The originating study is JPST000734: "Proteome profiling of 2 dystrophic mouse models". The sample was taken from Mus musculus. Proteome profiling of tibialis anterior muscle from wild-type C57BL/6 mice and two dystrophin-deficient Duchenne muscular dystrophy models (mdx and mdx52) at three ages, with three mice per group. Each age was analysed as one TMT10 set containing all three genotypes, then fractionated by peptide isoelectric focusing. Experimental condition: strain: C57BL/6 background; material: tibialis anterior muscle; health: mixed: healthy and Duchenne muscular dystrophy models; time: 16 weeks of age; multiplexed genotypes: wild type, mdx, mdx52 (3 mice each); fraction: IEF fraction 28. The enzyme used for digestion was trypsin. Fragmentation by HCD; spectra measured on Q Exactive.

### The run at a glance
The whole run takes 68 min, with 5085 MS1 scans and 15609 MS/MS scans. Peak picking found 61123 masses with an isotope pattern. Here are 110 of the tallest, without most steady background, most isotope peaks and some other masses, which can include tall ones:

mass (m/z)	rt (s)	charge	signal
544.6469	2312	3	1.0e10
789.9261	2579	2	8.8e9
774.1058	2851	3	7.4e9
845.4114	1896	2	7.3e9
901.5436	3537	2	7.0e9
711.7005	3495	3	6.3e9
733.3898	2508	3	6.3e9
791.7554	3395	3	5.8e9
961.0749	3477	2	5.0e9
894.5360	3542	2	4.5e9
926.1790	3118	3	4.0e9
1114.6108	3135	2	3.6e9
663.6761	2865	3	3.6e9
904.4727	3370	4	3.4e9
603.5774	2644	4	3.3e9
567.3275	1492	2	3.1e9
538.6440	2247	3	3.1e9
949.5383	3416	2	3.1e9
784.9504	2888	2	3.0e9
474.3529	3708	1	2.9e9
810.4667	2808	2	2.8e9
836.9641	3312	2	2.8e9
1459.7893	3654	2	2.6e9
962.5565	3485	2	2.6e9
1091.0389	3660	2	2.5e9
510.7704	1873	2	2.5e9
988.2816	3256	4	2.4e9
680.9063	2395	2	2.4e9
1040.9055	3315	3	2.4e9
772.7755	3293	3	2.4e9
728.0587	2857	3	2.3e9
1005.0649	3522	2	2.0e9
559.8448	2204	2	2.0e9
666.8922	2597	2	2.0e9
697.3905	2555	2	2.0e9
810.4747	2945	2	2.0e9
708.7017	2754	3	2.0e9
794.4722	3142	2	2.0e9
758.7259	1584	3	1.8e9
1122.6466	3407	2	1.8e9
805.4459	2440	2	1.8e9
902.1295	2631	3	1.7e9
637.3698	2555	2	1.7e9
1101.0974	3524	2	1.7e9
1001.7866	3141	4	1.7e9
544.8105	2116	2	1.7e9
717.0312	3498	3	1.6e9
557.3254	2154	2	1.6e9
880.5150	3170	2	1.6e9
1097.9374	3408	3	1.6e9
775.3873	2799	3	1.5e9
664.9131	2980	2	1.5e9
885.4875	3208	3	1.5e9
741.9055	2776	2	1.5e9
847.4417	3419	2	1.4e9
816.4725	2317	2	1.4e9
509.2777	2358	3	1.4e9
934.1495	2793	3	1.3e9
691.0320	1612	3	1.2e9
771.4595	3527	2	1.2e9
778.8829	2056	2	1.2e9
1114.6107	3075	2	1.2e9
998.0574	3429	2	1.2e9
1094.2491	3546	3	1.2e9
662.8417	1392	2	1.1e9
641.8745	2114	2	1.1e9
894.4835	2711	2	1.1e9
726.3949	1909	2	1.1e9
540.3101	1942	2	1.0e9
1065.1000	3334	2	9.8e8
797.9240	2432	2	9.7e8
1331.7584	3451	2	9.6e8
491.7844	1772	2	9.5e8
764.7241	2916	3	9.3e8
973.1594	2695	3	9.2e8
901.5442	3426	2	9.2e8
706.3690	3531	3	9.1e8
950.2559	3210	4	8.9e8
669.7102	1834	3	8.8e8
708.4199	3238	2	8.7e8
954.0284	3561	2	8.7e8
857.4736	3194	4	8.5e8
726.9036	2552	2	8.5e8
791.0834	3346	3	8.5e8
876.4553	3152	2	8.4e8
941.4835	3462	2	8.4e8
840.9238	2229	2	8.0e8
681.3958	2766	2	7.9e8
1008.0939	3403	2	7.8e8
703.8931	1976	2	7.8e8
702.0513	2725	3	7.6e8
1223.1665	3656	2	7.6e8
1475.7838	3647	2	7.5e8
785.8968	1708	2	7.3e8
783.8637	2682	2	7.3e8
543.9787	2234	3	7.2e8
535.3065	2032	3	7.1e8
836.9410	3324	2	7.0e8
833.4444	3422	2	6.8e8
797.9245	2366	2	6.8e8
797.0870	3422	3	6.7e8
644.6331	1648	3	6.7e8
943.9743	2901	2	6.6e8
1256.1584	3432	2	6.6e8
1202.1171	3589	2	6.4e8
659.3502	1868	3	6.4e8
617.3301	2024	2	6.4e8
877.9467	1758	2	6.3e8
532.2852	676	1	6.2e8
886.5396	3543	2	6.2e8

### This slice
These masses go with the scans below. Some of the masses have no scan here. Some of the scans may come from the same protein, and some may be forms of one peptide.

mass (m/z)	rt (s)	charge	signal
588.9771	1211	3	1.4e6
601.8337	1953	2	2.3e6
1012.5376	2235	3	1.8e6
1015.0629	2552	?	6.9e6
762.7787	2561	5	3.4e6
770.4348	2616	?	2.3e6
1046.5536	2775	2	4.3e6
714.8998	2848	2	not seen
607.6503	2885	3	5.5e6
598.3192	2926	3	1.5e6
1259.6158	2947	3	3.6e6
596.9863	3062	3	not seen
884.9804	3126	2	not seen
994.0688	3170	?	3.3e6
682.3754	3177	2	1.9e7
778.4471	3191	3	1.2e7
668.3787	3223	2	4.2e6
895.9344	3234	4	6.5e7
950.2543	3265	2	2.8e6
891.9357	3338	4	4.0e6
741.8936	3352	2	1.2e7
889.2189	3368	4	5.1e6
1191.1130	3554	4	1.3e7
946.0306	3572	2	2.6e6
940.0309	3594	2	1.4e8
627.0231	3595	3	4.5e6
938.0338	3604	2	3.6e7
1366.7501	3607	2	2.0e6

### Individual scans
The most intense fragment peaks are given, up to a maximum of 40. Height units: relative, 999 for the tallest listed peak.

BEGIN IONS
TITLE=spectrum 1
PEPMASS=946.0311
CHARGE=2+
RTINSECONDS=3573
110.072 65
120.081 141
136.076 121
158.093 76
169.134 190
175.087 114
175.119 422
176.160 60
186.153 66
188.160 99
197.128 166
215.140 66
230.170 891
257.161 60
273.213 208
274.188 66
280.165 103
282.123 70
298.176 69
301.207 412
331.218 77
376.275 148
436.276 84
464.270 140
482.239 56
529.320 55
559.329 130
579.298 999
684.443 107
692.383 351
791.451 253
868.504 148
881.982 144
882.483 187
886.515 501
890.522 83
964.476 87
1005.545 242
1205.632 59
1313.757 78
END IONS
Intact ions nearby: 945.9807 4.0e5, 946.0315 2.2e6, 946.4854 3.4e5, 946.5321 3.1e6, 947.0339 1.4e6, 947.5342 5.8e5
Top hit: [TMT6plex]-AYDLVVDW[Oxidation]PVTLVR (very likely, 90%)
Protein: NADH dehydrogenase [ubiquinone] 1 beta subcomplex subunit 10 (Ndufb10, Q9DCS9)
Fragment annotation: 175.119: y1 | 274.188: y2 | 684.443: y6 | 886.515: y7 | 301.207: b1 | 464.270: b2 | 579.298: b3 | 692.383: b4 | 791.451: b5 | 890.522: b6 | 1005.545: b7 | 158.093: y1-NH3 | 257.161: y2-NH3 | 868.504: y7-H2O | 273.213: a1 | 436.276: a2 | 169.134: PV-CO internal | 197.128: PV internal | 215.140: TL internal | 280.165: PVT-H2O internal | 298.176: PVT internal | 136.076: imm. Y | 230.170: tag ion

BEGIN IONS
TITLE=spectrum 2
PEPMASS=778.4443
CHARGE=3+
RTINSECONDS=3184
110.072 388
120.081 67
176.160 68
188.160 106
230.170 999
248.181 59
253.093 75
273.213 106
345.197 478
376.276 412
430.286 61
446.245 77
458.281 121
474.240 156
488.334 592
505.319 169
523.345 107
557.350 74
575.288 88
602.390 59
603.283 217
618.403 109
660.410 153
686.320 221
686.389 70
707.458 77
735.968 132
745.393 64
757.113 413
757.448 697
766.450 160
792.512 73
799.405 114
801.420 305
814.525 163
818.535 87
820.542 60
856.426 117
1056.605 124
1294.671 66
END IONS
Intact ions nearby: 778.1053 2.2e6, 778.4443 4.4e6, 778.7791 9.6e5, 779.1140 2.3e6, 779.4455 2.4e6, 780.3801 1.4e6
Top hit: [TMT6plex]-DEEM[Oxidation]IGPILDK[TMT6plex]LEK[TMT6plex] (near certain, 99%)
Protein: Obg-like ATPase 1 (Ola1, Q9CZ30)
Fragment annotation: 376.276: y1 | 505.319: y2 | 618.403: y3 | 488.334: y4++ | 602.390: y6++ | 707.458: y8++ | 735.968: y9++ | 792.512: y10++ | 345.197: b1 | 474.240: b2 | 603.283: b3 | 686.320: b4-CH4SO | 799.405: b5-CH4SO | 856.426: b6-CH4SO | 1294.671: b10-CH4SO | 446.245: a2 | 575.288: a3 | 757.113: prec-CH4SO+++ | 230.170: tag ion | 757.448: prec-CH4SO+++ 13C

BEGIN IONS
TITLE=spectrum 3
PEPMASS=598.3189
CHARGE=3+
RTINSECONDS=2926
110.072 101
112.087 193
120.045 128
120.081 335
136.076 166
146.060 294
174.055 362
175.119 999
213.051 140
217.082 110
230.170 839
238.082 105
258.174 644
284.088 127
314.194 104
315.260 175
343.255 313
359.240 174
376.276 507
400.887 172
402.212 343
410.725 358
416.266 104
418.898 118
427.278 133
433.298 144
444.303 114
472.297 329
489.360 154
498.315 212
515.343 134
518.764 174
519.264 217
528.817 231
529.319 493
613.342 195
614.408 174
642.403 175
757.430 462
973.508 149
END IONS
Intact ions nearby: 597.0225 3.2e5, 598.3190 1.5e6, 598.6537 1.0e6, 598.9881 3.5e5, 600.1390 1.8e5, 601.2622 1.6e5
Top hit: [TMT6plex]-LEGLDTDW[Trp->Kynurenin]DALRR (very likely, 90%)
Protein: Spectrin beta chain, erythrocytic (Sptb, P15508)
Fragment annotation: 175.119: y1 | 444.303: y3 | 515.343: y4 | 258.174: y4++ | 410.725: y6++ | 518.764: y8++ | 343.255: b1 | 472.297: b2 | 529.319: b3 | 642.403: b4 | 757.430: b5 | 973.508: b7 | 314.194: y2-NH3 | 427.278: y3-NH3 | 498.315: y4-NH3 | 613.342: y5-NH3 | 402.212: y6-NH3++ | 315.260: a1 | 614.408: a4 | 217.082: DT internal | 112.087: imm. R-NH3 | 230.170: tag ion | 519.264: y8++ 13C

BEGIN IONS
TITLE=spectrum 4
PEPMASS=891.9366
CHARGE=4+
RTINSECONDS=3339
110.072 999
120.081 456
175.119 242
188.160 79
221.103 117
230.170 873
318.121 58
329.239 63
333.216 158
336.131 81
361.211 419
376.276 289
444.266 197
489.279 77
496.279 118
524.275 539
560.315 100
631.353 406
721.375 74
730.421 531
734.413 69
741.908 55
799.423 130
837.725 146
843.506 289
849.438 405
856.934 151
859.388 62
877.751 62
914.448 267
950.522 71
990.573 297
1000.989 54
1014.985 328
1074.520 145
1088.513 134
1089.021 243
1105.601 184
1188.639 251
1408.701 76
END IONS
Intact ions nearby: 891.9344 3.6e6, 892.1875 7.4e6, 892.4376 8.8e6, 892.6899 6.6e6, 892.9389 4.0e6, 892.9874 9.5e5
Top hit: [TMT6plex]-MYPIDFEK[TMT6plex]DDDSNFHM[Oxidation]DFIVAASNLR (near certain, 99%)
Protein: Ubiquitin-like modifier-activating enzyme 1 (Uba1, Q02053) (or a close relative)
Fragment annotation: 175.119: y1 | 489.279: y4 | 560.315: y5 | 631.353: y6 | 730.421: y7 | 843.506: y8 | 990.573: y9 | 1105.601: y10 | 361.211: b1 | 524.275: b2 | 734.413: b4 | 849.438: b5 | 741.908: b8++ | 799.423: b9++ | 856.934: b10++ | 914.448: b11++ | 1014.985: b13++ | 1088.513: b14++ | 1188.639: y11-CH4SO | 333.216: a1 | 496.279: a2 | 110.072: imm. H | 120.081: imm. F | 230.170: tag ion | 1089.021: b14++ 13C

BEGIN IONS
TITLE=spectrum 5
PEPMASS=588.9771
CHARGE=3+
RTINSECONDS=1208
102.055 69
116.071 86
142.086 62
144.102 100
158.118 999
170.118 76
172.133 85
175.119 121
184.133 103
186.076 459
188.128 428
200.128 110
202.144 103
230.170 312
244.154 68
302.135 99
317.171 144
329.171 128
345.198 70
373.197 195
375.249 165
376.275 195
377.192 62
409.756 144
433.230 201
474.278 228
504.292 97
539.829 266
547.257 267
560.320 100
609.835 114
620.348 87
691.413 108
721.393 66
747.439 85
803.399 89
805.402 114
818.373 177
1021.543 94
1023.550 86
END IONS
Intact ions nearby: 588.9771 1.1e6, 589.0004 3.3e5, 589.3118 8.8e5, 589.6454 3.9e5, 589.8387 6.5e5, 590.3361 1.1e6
Top hit: [TMT6plex]-DSDVGDEAQSK[TMT6plex]R (toss-up, 40%); else something unlisted (toss-up, 60%)
Fragment annotation: 175.119: y1 | 409.756: y5++ | 474.278: y6++ | 609.835: y9++ | 345.198: b1 | 547.257: b3 | 818.373: b6 | 102.055: imm. E | 230.170: tag ion

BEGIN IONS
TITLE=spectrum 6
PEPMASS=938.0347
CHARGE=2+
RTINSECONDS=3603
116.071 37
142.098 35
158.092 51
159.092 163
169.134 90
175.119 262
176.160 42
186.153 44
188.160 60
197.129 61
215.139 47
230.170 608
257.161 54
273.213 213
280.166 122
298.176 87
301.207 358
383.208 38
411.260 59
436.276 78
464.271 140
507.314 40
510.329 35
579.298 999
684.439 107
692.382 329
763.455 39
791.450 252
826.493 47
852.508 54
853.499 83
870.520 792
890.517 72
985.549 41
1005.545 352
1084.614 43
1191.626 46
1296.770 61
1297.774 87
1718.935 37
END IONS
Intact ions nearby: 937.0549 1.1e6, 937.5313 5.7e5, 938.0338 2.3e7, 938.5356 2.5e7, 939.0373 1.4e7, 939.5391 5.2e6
Relative to scan 1, the neutral mass is about 15.99 Da lighter. The peaks in common include that scan's b2, b3, b4, b5, b6, b7, y1 and y6. Moved by the same mass: that scan's y7 to 870.520.
Top hit: [TMT6plex]-AYDLVVDWPVTLVR (near certain, 99%)
Protein: NADH dehydrogenase [ubiquinone] 1 beta subcomplex subunit 10 (Ndufb10, Q9DCS9)
Fragment annotation: 175.119: y1 | 684.439: y6 | 870.520: y7 | 985.549: y8 | 1084.614: y9 | 1296.770: y11 | 301.207: b1 | 464.271: b2 | 579.298: b3 | 692.382: b4 | 791.450: b5 | 890.517: b6 | 1005.545: b7 | 1191.626: b8 | 158.092: y1-NH3 | 257.161: y2-NH3 | 852.508: y7-H2O | 853.499: y7-NH3 | 273.213: a1 | 436.276: a2 | 763.455: a5 | 169.134: PV-CO internal | 197.129: PV internal | 215.139: TL internal | 280.166: PVT-H2O internal | 298.176: PVT internal | 383.208: WPV internal | 411.260: PVTL internal | 510.329: PVTLV internal | 159.092: imm. W | 230.170: tag ion | 1297.774: y11 13C

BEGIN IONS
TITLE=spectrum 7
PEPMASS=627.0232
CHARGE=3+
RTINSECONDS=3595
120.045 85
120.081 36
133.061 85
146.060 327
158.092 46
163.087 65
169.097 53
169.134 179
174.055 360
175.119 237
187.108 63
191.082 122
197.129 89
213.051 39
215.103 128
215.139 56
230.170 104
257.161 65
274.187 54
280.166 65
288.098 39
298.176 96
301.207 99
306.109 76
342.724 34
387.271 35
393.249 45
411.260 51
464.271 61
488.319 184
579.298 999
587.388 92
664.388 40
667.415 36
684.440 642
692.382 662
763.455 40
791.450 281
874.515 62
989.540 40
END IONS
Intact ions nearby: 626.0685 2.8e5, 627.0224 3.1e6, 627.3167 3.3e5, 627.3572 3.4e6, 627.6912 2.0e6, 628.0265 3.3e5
Against scan 6, the neutral mass is about 3.99 Da heavier. The peaks in common include that scan's b1, b2, b3, b4, b5, y1 and y6. Moved by the same mass: that scan's y7 to 874.515, y8 to 989.540.
Top hit: [TMT6plex]-AYDLVVDW[Trp->Kynurenin]PVTLVR (very likely, 90%)
Protein: NADH dehydrogenase [ubiquinone] 1 beta subcomplex subunit 10 (Ndufb10, Q9DCS9)
Fragment annotation: 175.119: y1 | 274.187: y2 | 387.271: y3 | 488.319: y4 | 587.388: y5 | 684.440: y6 | 342.724: y6++ | 874.515: y7 | 989.540: y8 | 301.207: b1 | 464.271: b2 | 579.298: b3 | 692.382: b4 | 791.450: b5 | 158.092: y1-NH3 | 257.161: y2-NH3 | 667.415: y6-NH3 | 664.388: a4 | 763.455: a5 | 169.134: PV-CO internal | 187.108: VD-CO internal | 197.129: PV internal | 215.103: VD internal | 215.139: TL internal | 280.166: PVT-H2O internal | 298.176: PVT internal | 306.109: DW[Trp->Kynurenin] internal | 411.260: PVTL internal | 230.170: tag ion

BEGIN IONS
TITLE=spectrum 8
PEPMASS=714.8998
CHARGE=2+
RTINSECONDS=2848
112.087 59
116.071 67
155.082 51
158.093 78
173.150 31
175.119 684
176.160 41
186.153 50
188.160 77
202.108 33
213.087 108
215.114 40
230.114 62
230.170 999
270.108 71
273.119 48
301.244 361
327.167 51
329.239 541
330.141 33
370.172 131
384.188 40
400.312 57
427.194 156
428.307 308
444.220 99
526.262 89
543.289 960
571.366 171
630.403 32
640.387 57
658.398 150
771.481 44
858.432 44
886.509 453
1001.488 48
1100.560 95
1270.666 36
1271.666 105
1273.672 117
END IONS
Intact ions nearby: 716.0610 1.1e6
Top hit: [TMT6plex]-VVE[Methyl]SLDVGPDR (very likely, 90%)
Protein: Collagen alpha-3(VI) chain (Col6a3, E9PWQ3)
Fragment annotation: 175.119: y1 | 444.220: y4 | 543.289: y5 | 858.432: y8 | 1001.488: y9 | 1100.560: y10 | 329.239: b1 | 428.307: b2 | 571.366: b3 | 658.398: b4 | 771.481: b5 | 886.509: b6 | 158.093: y1-NH3 | 273.119: y2-NH3 | 370.172: y3-NH3 | 427.194: y4-NH3 | 526.262: y5-NH3 | 640.387: b4-H2O | 301.244: a1 | 400.312: a2 | 630.403: a4 | 155.082: GP internal | 213.087: PD internal | 270.108: GPD internal | 112.087: imm. R-NH3 | 230.170: tag ion

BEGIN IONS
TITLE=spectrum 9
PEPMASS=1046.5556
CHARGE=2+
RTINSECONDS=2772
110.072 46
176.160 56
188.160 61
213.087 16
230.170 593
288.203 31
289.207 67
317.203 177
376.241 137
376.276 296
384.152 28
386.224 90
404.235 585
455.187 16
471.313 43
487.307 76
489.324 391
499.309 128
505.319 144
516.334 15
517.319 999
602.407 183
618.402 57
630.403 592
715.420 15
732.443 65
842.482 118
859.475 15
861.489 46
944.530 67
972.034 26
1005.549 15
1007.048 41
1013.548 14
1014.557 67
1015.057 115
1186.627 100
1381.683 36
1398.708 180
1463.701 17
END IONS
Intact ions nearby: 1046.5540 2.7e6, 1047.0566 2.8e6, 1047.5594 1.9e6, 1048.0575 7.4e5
Top hit: [TMT6plex]-SSLIPDGNAM[Oxidation]ENLEK[TMT6plex] (near certain, 99%)
Protein: RING-type E3 ubiquitin transferase (Trim63, F8VPZ1)
Fragment annotation: 376.276: y1 | 505.319: y2 | 618.402: y3 | 732.443: y4 | 861.489: y5 | 317.203: b1 | 404.235: b2 | 517.319: b3 | 630.403: b4 | 842.482: b6 | 1013.548: b8 | 487.307: y2-H2O | 715.420: y4-NH3 | 944.530: y6-CH4SO | 1186.627: y9-CH4SO | 1398.708: y11-CH4SO | 386.224: b2-H2O | 499.309: b3-H2O | 289.207: a1 | 376.241: a2 | 489.324: a3 | 602.407: a4 | 1014.557: prec-CH4SO++ | 213.087: PD internal | 384.152: PDGN internal | 455.187: PDGNA internal | 230.170: tag ion | 1015.057: prec-CH4SO++ 13C

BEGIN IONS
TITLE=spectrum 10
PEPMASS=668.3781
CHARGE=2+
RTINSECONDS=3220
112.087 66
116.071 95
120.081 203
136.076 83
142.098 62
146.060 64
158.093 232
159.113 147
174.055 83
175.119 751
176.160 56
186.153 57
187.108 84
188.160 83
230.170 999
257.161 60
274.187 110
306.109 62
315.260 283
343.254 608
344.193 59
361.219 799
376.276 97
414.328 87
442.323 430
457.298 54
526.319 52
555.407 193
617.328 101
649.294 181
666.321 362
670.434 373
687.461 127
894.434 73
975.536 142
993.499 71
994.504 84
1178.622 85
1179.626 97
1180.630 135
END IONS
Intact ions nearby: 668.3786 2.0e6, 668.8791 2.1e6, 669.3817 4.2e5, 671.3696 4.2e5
Top hit: [TMT6plex]-LVLDW[Trp->Kynurenin]DSVR (very likely, 90%)
Protein: Rho GTPase-activating protein 17 (Arhgap17, Q3UIA2)
Fragment annotation: 175.119: y1 | 274.187: y2 | 361.219: y3 | 666.321: y5 | 894.434: y7 | 993.499: y8 | 343.254: b1 | 442.323: b2 | 555.407: b3 | 670.434: b4 | 975.536: b6 | 158.093: y1-NH3 | 257.161: y2-NH3 | 344.193: y3-NH3 | 649.294: y5-NH3 | 315.260: a1 | 414.328: a2 | 159.113: SV-CO internal | 187.108: SV internal | 306.109: DW[Trp->Kynurenin] internal | 112.087: imm. R-NH3 | 230.170: tag ion | 994.504: y8 13C

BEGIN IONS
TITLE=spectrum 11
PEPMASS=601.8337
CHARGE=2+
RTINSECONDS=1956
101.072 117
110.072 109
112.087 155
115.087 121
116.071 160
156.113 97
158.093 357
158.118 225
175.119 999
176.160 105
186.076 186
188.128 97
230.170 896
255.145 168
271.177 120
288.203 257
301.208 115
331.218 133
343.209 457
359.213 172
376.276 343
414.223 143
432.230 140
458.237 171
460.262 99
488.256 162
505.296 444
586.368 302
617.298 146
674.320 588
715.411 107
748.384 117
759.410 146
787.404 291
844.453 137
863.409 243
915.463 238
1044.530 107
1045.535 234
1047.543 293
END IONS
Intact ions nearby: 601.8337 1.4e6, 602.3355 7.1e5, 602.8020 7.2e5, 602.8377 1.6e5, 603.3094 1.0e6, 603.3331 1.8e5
Top hit: [TMT6plex]-EEEGLQLR (toss-up, 50%); else [TMT6plex]-EEEGIQLR (toss-up, 50%)
The sequence fits with Ile and with Leu.
Protein: Importin subunit alpha-5 (Kpna1, Q60960) (or a close relative)
Fragment annotation (top candidate): 175.119: y1 | 288.203: y2 | 586.368: y5 | 715.411: y6 | 844.453: y7 | 359.213: b1 | 488.256: b2 | 617.298: b3 | 674.320: b4 | 787.404: b5 | 915.463: b6 | 158.093: y1-NH3 | 271.177: y2-NH3 | 331.218: a1 | 460.262: a2 | 759.410: a5 | 101.072: imm. Q | 112.087: imm. R-NH3 | 230.170: tag ion

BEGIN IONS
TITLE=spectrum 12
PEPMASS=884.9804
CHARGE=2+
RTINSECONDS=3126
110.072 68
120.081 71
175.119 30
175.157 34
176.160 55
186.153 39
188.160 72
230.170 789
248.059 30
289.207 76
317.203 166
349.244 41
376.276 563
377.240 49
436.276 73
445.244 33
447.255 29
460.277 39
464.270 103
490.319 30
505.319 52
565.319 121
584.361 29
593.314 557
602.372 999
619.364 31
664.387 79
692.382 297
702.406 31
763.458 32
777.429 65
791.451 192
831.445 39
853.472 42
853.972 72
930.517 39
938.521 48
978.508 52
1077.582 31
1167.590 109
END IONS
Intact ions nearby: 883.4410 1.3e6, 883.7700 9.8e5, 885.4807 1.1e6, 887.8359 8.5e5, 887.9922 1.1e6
Top hit: [TMT6plex]-SFEVVFNDPEK[TMT6plex] (near certain, 99%)
Protein: Thioredoxin-interacting protein (Txnip, Q8BG60)
Fragment annotation: 376.276: y1 | 505.319: y2 | 602.372: y3 | 831.445: y5 | 978.508: y6 | 1077.582: y7 | 317.203: b1 | 464.270: b2 | 593.314: b3 | 692.382: b4 | 791.451: b5 | 938.521: b6 | 1167.590: b8 | 584.361: y3-H2O | 289.207: a1 | 436.276: a2 | 565.319: a3 | 664.387: a4 | 763.458: a5 | 120.081: imm. F | 230.170: tag ion

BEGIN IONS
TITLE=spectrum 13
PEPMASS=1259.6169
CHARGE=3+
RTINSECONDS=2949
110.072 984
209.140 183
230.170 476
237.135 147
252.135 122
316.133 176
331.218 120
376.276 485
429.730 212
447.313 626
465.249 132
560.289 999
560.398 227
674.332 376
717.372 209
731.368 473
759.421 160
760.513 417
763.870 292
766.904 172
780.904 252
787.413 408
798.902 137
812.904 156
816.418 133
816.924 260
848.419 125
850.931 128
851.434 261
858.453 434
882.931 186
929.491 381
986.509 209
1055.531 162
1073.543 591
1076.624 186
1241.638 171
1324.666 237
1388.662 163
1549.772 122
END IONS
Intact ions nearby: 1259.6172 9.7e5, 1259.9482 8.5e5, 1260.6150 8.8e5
Top hit: [TMT6plex]-TNDGGLAAGSPAM[Oxidation]HVASFAPEPC[Carbamidomethyl]TDNSDSLIAK[TMT6plex] picked at isotope +1 (very likely, 95%)
Protein: A-kinase anchor protein 8 (Akap8, Q9DBR0)
Fragment annotation: 376.276: y1 | 447.313: y2 | 560.398: y3 | 760.513: y5 | 1076.624: y8 | 1549.772: y12 | 331.218: b1 | 560.289: b3 | 674.332: b5 | 787.413: b6 | 858.453: b7 | 929.491: b8 | 986.509: b9 | 1073.543: b10 | 1241.638: b12 | 1388.662: b13 | 812.904: b15++ | 848.419: b16++ | 1055.531: b10-H2O | 1324.666: b13-CH4SO | 882.931: b17-H2O++ | 759.421: a6 | 209.140: HV-CO internal | 237.135: HV internal | 316.133: PAM[Oxidation] internal | 110.072: imm. H | 230.170: tag ion

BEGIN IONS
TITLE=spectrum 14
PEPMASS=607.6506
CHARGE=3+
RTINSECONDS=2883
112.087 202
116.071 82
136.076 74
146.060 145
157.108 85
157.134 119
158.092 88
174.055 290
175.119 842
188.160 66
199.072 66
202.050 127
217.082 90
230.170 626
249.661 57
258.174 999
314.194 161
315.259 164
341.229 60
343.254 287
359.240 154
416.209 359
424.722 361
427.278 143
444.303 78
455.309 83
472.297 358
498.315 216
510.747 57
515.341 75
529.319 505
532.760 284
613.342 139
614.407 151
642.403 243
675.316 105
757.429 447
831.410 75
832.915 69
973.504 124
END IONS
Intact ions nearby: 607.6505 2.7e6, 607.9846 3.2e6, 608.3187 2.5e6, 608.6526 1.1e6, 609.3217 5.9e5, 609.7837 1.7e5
Against scan 3, this peptide measures about 28.00 Da heavier. The peaks in common include scan 3's b3, b4, b5, b7, y1, y3, y4 and y4++. Moved by the same mass, divided by the ion's charge: scan 3's y6++ to 424.722, y8++ to 532.760.
Top hit: [TMT6plex]-LEGLDTDW[Dioxidation]DALRR (very likely, 90%)
Protein: Spectrin beta chain, erythrocytic (Sptb, P15508)
Fragment annotation: 175.119: y1 | 444.303: y3 | 515.341: y4 | 258.174: y4++ | 424.722: y6++ | 532.760: y8++ | 343.254: b1 | 472.297: b2 | 529.319: b3 | 642.403: b4 | 757.429: b5 | 973.504: b7 | 157.108: y1-H2O | 158.092: y1-NH3 | 314.194: y2-NH3 | 427.278: y3-NH3 | 498.315: y4-NH3 | 249.661: y4-NH3++ | 613.342: y5-NH3 | 831.410: y6-NH3 | 416.209: y6-NH3++ | 315.259: a1 | 614.407: a4 | 199.072: DT-H2O internal | 217.082: DT internal | 341.229: ALR internal | 112.087: imm. R-NH3 | 230.170: tag ion

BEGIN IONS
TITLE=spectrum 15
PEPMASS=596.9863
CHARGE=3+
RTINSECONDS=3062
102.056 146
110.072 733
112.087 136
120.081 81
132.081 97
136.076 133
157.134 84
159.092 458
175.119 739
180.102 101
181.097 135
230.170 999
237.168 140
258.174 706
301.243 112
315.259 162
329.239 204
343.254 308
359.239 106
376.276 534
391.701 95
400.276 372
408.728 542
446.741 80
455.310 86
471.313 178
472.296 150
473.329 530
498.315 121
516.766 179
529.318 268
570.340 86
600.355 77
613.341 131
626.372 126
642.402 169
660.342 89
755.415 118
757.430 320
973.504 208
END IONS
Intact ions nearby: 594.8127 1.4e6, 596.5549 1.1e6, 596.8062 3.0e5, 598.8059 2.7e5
Against scan 3, the neutral mass is about 4.00 Da lighter. Recurring here: that scan's b1, b2, b3, b4, b5, b7, y1 and y4++. Shifted by that mass, divided by the ion's charge: that scan's y6++ to 408.728, y8++ to 516.766.
Top hit: [TMT6plex]-LEGLDTDWDALRR (near certain, 99%)
Protein: Spectrin beta chain, erythrocytic (Sptb, P15508)
Fragment annotation: 175.119: y1 | 258.174: y4++ | 408.728: y6++ | 516.766: y8++ | 343.254: b1 | 472.296: b2 | 529.318: b3 | 642.402: b4 | 757.430: b5 | 973.504: b7 | 498.315: y4-NH3 | 613.341: y5-NH3 | 315.259: a1 | 102.056: imm. E | 112.087: imm. R-NH3 | 159.092: imm. W | 230.170: tag ion

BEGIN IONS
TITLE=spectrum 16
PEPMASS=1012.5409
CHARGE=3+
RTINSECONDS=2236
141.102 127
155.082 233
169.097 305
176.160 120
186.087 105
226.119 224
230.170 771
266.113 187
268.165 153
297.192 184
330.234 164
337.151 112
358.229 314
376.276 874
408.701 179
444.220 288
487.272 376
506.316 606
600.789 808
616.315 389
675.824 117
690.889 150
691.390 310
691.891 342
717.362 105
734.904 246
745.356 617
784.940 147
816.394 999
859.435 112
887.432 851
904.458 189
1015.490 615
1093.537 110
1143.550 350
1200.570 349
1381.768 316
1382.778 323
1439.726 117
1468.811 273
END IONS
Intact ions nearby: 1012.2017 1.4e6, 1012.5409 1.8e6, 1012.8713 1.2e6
Top hit: [TMT6plex]-QEEEAAQQGPAVVSPASDYK[TMT6plex]DK[TMT6plex] picked at isotope +1 (near certain, 99%)
Protein: Sperm-associated antigen 7 (Spag7, Q7TNE3)
Fragment annotation: 376.276: y1 | 506.316: y4++ | 1381.768: y8 | 691.390: y8++ | 1468.811: y9 | 734.904: y9++ | 358.229: b1 | 487.272: b2 | 616.315: b3 | 745.356: b4 | 816.394: b5 | 887.432: b6 | 1015.490: b7 | 1143.550: b8 | 1200.570: b9 | 330.234: a1 | 717.362: a4 | 859.435: a6 | 141.102: PA-CO internal | 155.082: GP internal | 169.097: PA internal | 186.087: QG internal | 226.119: GPA internal | 268.165: PAV internal | 230.170: tag ion | 691.891: y8++ 13C | 1382.778: y8 13C

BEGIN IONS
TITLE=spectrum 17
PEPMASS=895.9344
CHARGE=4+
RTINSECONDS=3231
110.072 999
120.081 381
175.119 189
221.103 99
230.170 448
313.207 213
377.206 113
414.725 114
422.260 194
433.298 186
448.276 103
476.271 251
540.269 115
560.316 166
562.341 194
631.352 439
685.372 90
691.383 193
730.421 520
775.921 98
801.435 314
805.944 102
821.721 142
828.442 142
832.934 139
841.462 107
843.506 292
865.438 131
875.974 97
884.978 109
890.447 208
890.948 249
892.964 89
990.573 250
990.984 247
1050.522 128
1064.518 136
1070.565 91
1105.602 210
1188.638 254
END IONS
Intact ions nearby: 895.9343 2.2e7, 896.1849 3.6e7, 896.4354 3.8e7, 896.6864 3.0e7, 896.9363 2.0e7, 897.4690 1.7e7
Compared with scan 4, this peptide measures about 15.99 Da heavier. Recurring here: that scan's y1, y5, y6, y7, y8, y9 and y10. Shifted by that mass: scan 4's b1 to 377.206, b2 to 540.269, b5 to 865.438.
Top hit: [TMT6plex]-M[Oxidation]YPIDFEK[TMT6plex]DDDSNFHM[Oxidation]DFIVAASNLR (very likely, 90%)
Protein: Ubiquitin-like modifier-activating enzyme 1 (Uba1, Q02053) (or a close relative)
Fragment annotation: 175.119: y1 | 560.316: y5 | 631.352: y6 | 730.421: y7 | 843.506: y8 | 422.260: y8++ | 990.573: y9 | 1105.602: y10 | 377.206: b1 | 540.269: b2 | 865.438: b5 | 1188.638: y11-CH4SO | 476.271: b2-CH4SO | 801.435: b5-CH4SO | 110.072: imm. H | 120.081: imm. F | 230.170: tag ion

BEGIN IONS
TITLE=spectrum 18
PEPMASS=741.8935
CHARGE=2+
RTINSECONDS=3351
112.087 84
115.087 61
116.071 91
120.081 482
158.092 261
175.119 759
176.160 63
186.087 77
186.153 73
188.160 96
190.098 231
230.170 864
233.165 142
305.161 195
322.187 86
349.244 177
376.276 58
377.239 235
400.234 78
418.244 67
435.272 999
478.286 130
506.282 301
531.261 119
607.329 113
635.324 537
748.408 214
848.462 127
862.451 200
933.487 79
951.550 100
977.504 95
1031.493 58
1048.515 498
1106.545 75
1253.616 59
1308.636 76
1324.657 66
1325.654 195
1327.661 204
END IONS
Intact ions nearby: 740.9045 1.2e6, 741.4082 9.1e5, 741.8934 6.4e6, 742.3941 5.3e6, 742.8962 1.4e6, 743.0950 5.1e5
Top hit: [TMT6plex]-FEELNADLFR (near certain, 99%)
Protein: Heat shock cognate 71 kDa protein (Hspa8, P63017) (or a close relative)
Fragment annotation: 175.119: y1 | 322.187: y2 | 435.272: y3 | 848.462: y7 | 977.504: y8 | 1106.545: y9 | 377.239: b1 | 506.282: b2 | 635.324: b3 | 748.408: b4 | 862.451: b5 | 933.487: b6 | 1048.515: b7 | 158.092: y1-NH3 | 305.161: y2-NH3 | 418.244: y3-NH3 | 1031.493: b7-NH3 | 349.244: a1 | 478.286: a2 | 607.329: a3 | 186.087: NA internal | 112.087: imm. R-NH3 | 120.081: imm. F | 230.170: tag ion

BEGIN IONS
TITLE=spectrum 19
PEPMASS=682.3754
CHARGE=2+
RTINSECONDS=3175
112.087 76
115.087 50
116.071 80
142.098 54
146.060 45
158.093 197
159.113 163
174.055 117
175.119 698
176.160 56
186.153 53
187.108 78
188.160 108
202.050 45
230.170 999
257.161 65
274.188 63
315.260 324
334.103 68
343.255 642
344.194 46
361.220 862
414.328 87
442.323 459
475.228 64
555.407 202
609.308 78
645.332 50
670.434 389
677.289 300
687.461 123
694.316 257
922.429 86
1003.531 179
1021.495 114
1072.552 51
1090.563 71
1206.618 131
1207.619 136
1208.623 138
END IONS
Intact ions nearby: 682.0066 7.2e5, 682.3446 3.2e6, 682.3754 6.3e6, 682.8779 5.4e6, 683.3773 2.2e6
Relative to scan 10, the neutral mass is about 27.99 Da heavier. The peaks in common include scan 10's b1, b2, b3, b4, y1, y2 and y3. Shifted by that mass: scan 10's b6 to 1003.531, y5 to 694.316, y7 to 922.429, y8 to 1021.495.
Top hit: [TMT6plex]-LVLDW[Dioxidation]DSVR (very likely, 90%)
Protein: Rho GTPase-activating protein 17 (Arhgap17, Q3UIA2)
Fragment annotation: 175.119: y1 | 274.188: y2 | 361.220: y3 | 694.316: y5 | 922.429: y7 | 1021.495: y8 | 343.255: b1 | 442.323: b2 | 555.407: b3 | 670.434: b4 | 1003.531: b6 | 1090.563: b7 | 158.093: y1-NH3 | 257.161: y2-NH3 | 344.194: y3-NH3 | 677.289: y5-NH3 | 1072.552: b7-H2O | 315.260: a1 | 414.328: a2 | 159.113: SV-CO internal | 187.108: SV internal | 334.103: DW[Dioxidation] internal | 112.087: imm. R-NH3 | 230.170: tag ion

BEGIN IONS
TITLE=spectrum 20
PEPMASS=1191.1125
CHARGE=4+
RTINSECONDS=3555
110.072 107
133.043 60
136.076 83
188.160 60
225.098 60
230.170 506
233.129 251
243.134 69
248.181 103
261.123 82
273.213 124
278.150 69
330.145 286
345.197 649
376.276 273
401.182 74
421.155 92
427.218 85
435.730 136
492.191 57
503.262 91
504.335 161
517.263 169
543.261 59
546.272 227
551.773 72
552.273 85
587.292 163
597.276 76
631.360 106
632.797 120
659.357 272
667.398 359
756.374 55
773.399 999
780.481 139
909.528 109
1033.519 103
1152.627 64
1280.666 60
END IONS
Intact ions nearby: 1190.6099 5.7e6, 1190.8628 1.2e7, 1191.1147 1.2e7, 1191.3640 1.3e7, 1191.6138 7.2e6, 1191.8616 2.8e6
Top hit: [TMT6plex]-N[Deamidated]GSGINPYC[Carbamidomethyl]ALIEEAYGLDK[TMT6plex]IEFLQSHENQEIYQK[TMT6plex] picked at isotope +2 (very likely, 90%)
Protein: Importin subunit alpha-5 (Kpna1, Q60960)
Fragment annotation: 376.276: y1 | 504.335: y2 | 667.398: y3 | 780.481: y4 | 909.528: y5 | 1280.666: y8 | 345.197: b1 | 546.272: b4 | 659.357: b5 | 773.399: b6 | 1033.519: b8 | 756.374: b6-NH3 | 631.360: a5 | 225.098: SH internal | 233.129: PY-CO internal | 243.134: IE internal | 261.123: PY internal | 421.155: PYC[Carbamidomethyl] internal | 492.191: PYC[Carbamidomethyl]A internal | 110.072: imm. H | 133.043: imm. C(cam) | 136.076: imm. Y | 230.170: tag ion

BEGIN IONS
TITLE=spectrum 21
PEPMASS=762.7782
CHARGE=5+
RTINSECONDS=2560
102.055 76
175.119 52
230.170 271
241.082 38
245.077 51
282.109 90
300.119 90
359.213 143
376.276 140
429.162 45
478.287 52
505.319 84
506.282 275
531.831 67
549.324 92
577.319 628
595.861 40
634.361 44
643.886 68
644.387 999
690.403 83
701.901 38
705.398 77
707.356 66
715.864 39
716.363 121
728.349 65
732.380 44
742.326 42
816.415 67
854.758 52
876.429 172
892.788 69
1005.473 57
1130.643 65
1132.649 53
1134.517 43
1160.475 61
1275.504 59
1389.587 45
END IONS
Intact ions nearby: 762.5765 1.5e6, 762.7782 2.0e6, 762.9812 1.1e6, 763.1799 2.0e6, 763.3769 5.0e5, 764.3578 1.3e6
Top hit: [TMT6plex]-EFAPSDEELDSYRHGEEWDPQK[TMT6plex]AEEK[TMT6plex] picked at isotope +1 (near certain, 99%)
Protein: Sperm-associated antigen 7 (Spag7, Q7TNE3)
Fragment annotation: 376.276: y1 | 505.319: y2 | 634.361: y3 | 705.398: y4 | 531.831: y5++ | 595.861: y6++ | 644.387: y7++ | 701.901: y8++ | 816.415: y16+++ | 854.758: y17+++ | 359.213: b1 | 506.282: b2 | 577.319: b3 | 876.429: b6 | 1005.473: b7 | 1134.517: b8 | 478.287: a2 | 549.324: a3 | 245.077: DE internal | 282.109: PSD-H2O internal | 300.119: PSD internal | 429.162: PSDE internal | 102.055: imm. E | 230.170: tag ion

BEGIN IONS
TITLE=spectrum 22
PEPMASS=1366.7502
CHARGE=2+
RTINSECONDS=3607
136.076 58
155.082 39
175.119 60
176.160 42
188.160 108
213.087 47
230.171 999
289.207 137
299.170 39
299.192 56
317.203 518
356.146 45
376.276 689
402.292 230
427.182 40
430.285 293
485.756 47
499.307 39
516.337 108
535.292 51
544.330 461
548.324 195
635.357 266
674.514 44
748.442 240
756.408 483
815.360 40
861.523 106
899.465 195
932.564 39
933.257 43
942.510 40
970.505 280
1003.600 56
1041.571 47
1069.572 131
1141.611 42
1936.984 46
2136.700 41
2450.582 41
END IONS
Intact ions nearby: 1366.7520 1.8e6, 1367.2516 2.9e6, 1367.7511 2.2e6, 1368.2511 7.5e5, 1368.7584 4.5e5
Top hit: [TMT6plex]-SINPDE[Methyl]AVAYGAAVQAAILSGDK[TMT6plex] (very likely, 90%)
Protein: Heat shock cognate 71 kDa protein (Hspa8, P63017)
Fragment annotation: 376.276: y1 | 548.324: y3 | 635.357: y4 | 748.442: y5 | 861.523: y6 | 932.564: y7 | 1003.600: y8 | 317.203: b1 | 430.285: b2 | 544.330: b3 | 756.408: b5 | 899.465: b6 | 970.505: b7 | 1069.572: b8 | 289.207: a1 | 402.292: a2 | 516.337: a3 | 942.510: a7 | 213.087: PD internal | 299.170: AVQ internal | 356.146: PDE[Methyl] internal | 427.182: PDE[Methyl]A internal | 136.076: imm. Y | 230.171: tag ion

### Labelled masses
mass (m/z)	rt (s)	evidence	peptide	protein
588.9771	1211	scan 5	[TMT6plex]-DSDVGDEAQSK[TMT6plex]R (only a guess)	-
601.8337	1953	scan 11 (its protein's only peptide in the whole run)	[TMT6plex]-EEEGLQLR (I or L uncertain)	Kpna1 (or a close relative) (rests on one peptide)
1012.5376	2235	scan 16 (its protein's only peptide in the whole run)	[TMT6plex]-QEEEAAQQGPAVVSPASDYK[TMT6plex]DK[TMT6plex] picked at isotope +1	Spag7 (rests on one peptide)
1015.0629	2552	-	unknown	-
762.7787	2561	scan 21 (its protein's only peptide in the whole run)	[TMT6plex]-EFAPSDEELDSYRHGEEWDPQK[TMT6plex]AEEK[TMT6plex] picked at isotope +1	Spag7 (rests on one peptide)
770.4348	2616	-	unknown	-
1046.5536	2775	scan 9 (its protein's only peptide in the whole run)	[TMT6plex]-SSLIPDGNAM[Oxidation]ENLEK[TMT6plex]	Trim63 (rests on one peptide)
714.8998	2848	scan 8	[TMT6plex]-VVE[Methyl]SLDVGPDR	Col6a3
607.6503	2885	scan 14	[TMT6plex]-LEGLDTDW[Dioxidation]DALRR	Sptb
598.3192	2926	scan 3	[TMT6plex]-LEGLDTDW[Trp->Kynurenin]DALRR	Sptb
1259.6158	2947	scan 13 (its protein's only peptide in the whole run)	[TMT6plex]-TNDGGLAAGSPAM[Oxidation]HVASFAPEPC[Carbamidomethyl]TDNSDSLIAK[TMT6plex] picked at isotope +1	Akap8 (rests on one peptide)
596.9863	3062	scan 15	[TMT6plex]-LEGLDTDWDALRR	Sptb
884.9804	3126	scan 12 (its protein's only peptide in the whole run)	[TMT6plex]-SFEVVFNDPEK[TMT6plex]	Txnip (rests on one peptide)
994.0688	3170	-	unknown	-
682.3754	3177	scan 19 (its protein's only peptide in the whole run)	[TMT6plex]-LVLDW[Dioxidation]DSVR	Arhgap17 (rests on one peptide)
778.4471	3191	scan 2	[TMT6plex]-DEEM[Oxidation]IGPILDK[TMT6plex]LEK[TMT6plex]	Ola1
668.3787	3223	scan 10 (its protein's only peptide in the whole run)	[TMT6plex]-LVLDW[Trp->Kynurenin]DSVR	Arhgap17 (rests on one peptide)
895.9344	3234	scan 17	[TMT6plex]-M[Oxidation]YPIDFEK[TMT6plex]DDDSNFHM[Oxidation]DFIVAASNLR	Uba1 (or a close relative)
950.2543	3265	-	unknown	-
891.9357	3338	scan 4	[TMT6plex]-MYPIDFEK[TMT6plex]DDDSNFHM[Oxidation]DFIVAASNLR	Uba1 (or a close relative)
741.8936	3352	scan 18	[TMT6plex]-FEELNADLFR	Hspa8 (or a close relative)
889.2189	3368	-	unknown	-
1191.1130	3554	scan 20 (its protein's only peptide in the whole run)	[TMT6plex]-N[Deamidated]GSGINPYC[Carbamidomethyl]ALIEEAYGLDK[TMT6plex]IEFLQSHENQEIYQK[TMT6plex] picked at isotope +2	Kpna1 (rests on one peptide)
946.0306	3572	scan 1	[TMT6plex]-AYDLVVDW[Oxidation]PVTLVR	Ndufb10
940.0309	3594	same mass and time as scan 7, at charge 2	[TMT6plex]-AYDLVVDW[Trp->Kynurenin]PVTLVR	Ndufb10
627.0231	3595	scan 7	[TMT6plex]-AYDLVVDW[Trp->Kynurenin]PVTLVR	Ndufb10
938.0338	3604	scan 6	[TMT6plex]-AYDLVVDWPVTLVR	Ndufb10
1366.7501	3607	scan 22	[TMT6plex]-SINPDE[Methyl]AVAYGAAVQAAILSGDK[TMT6plex]	Hspa8

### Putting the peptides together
- Scans 11 and 20: 2 peptides of Importin subunit alpha-5 (Kpna1, Q60960). These scans cover residues 29-36 and 461-495 of its 538 residues. 1 of the peptides could also come from a close relative.
- Scans 16 and 21: 2 peptides of Sperm-associated antigen 7 (Spag7, Q7TNE3). These scans cover residues 110-135 and 145-166 of its 227 residues.
- Scans 18 and 22: 2 peptides of Heat shock cognate 71 kDa protein (Hspa8, P63017). These scans cover residues 302-311 and 362-384 of its 646 residues. 1 of the peptides could also come from a close relative.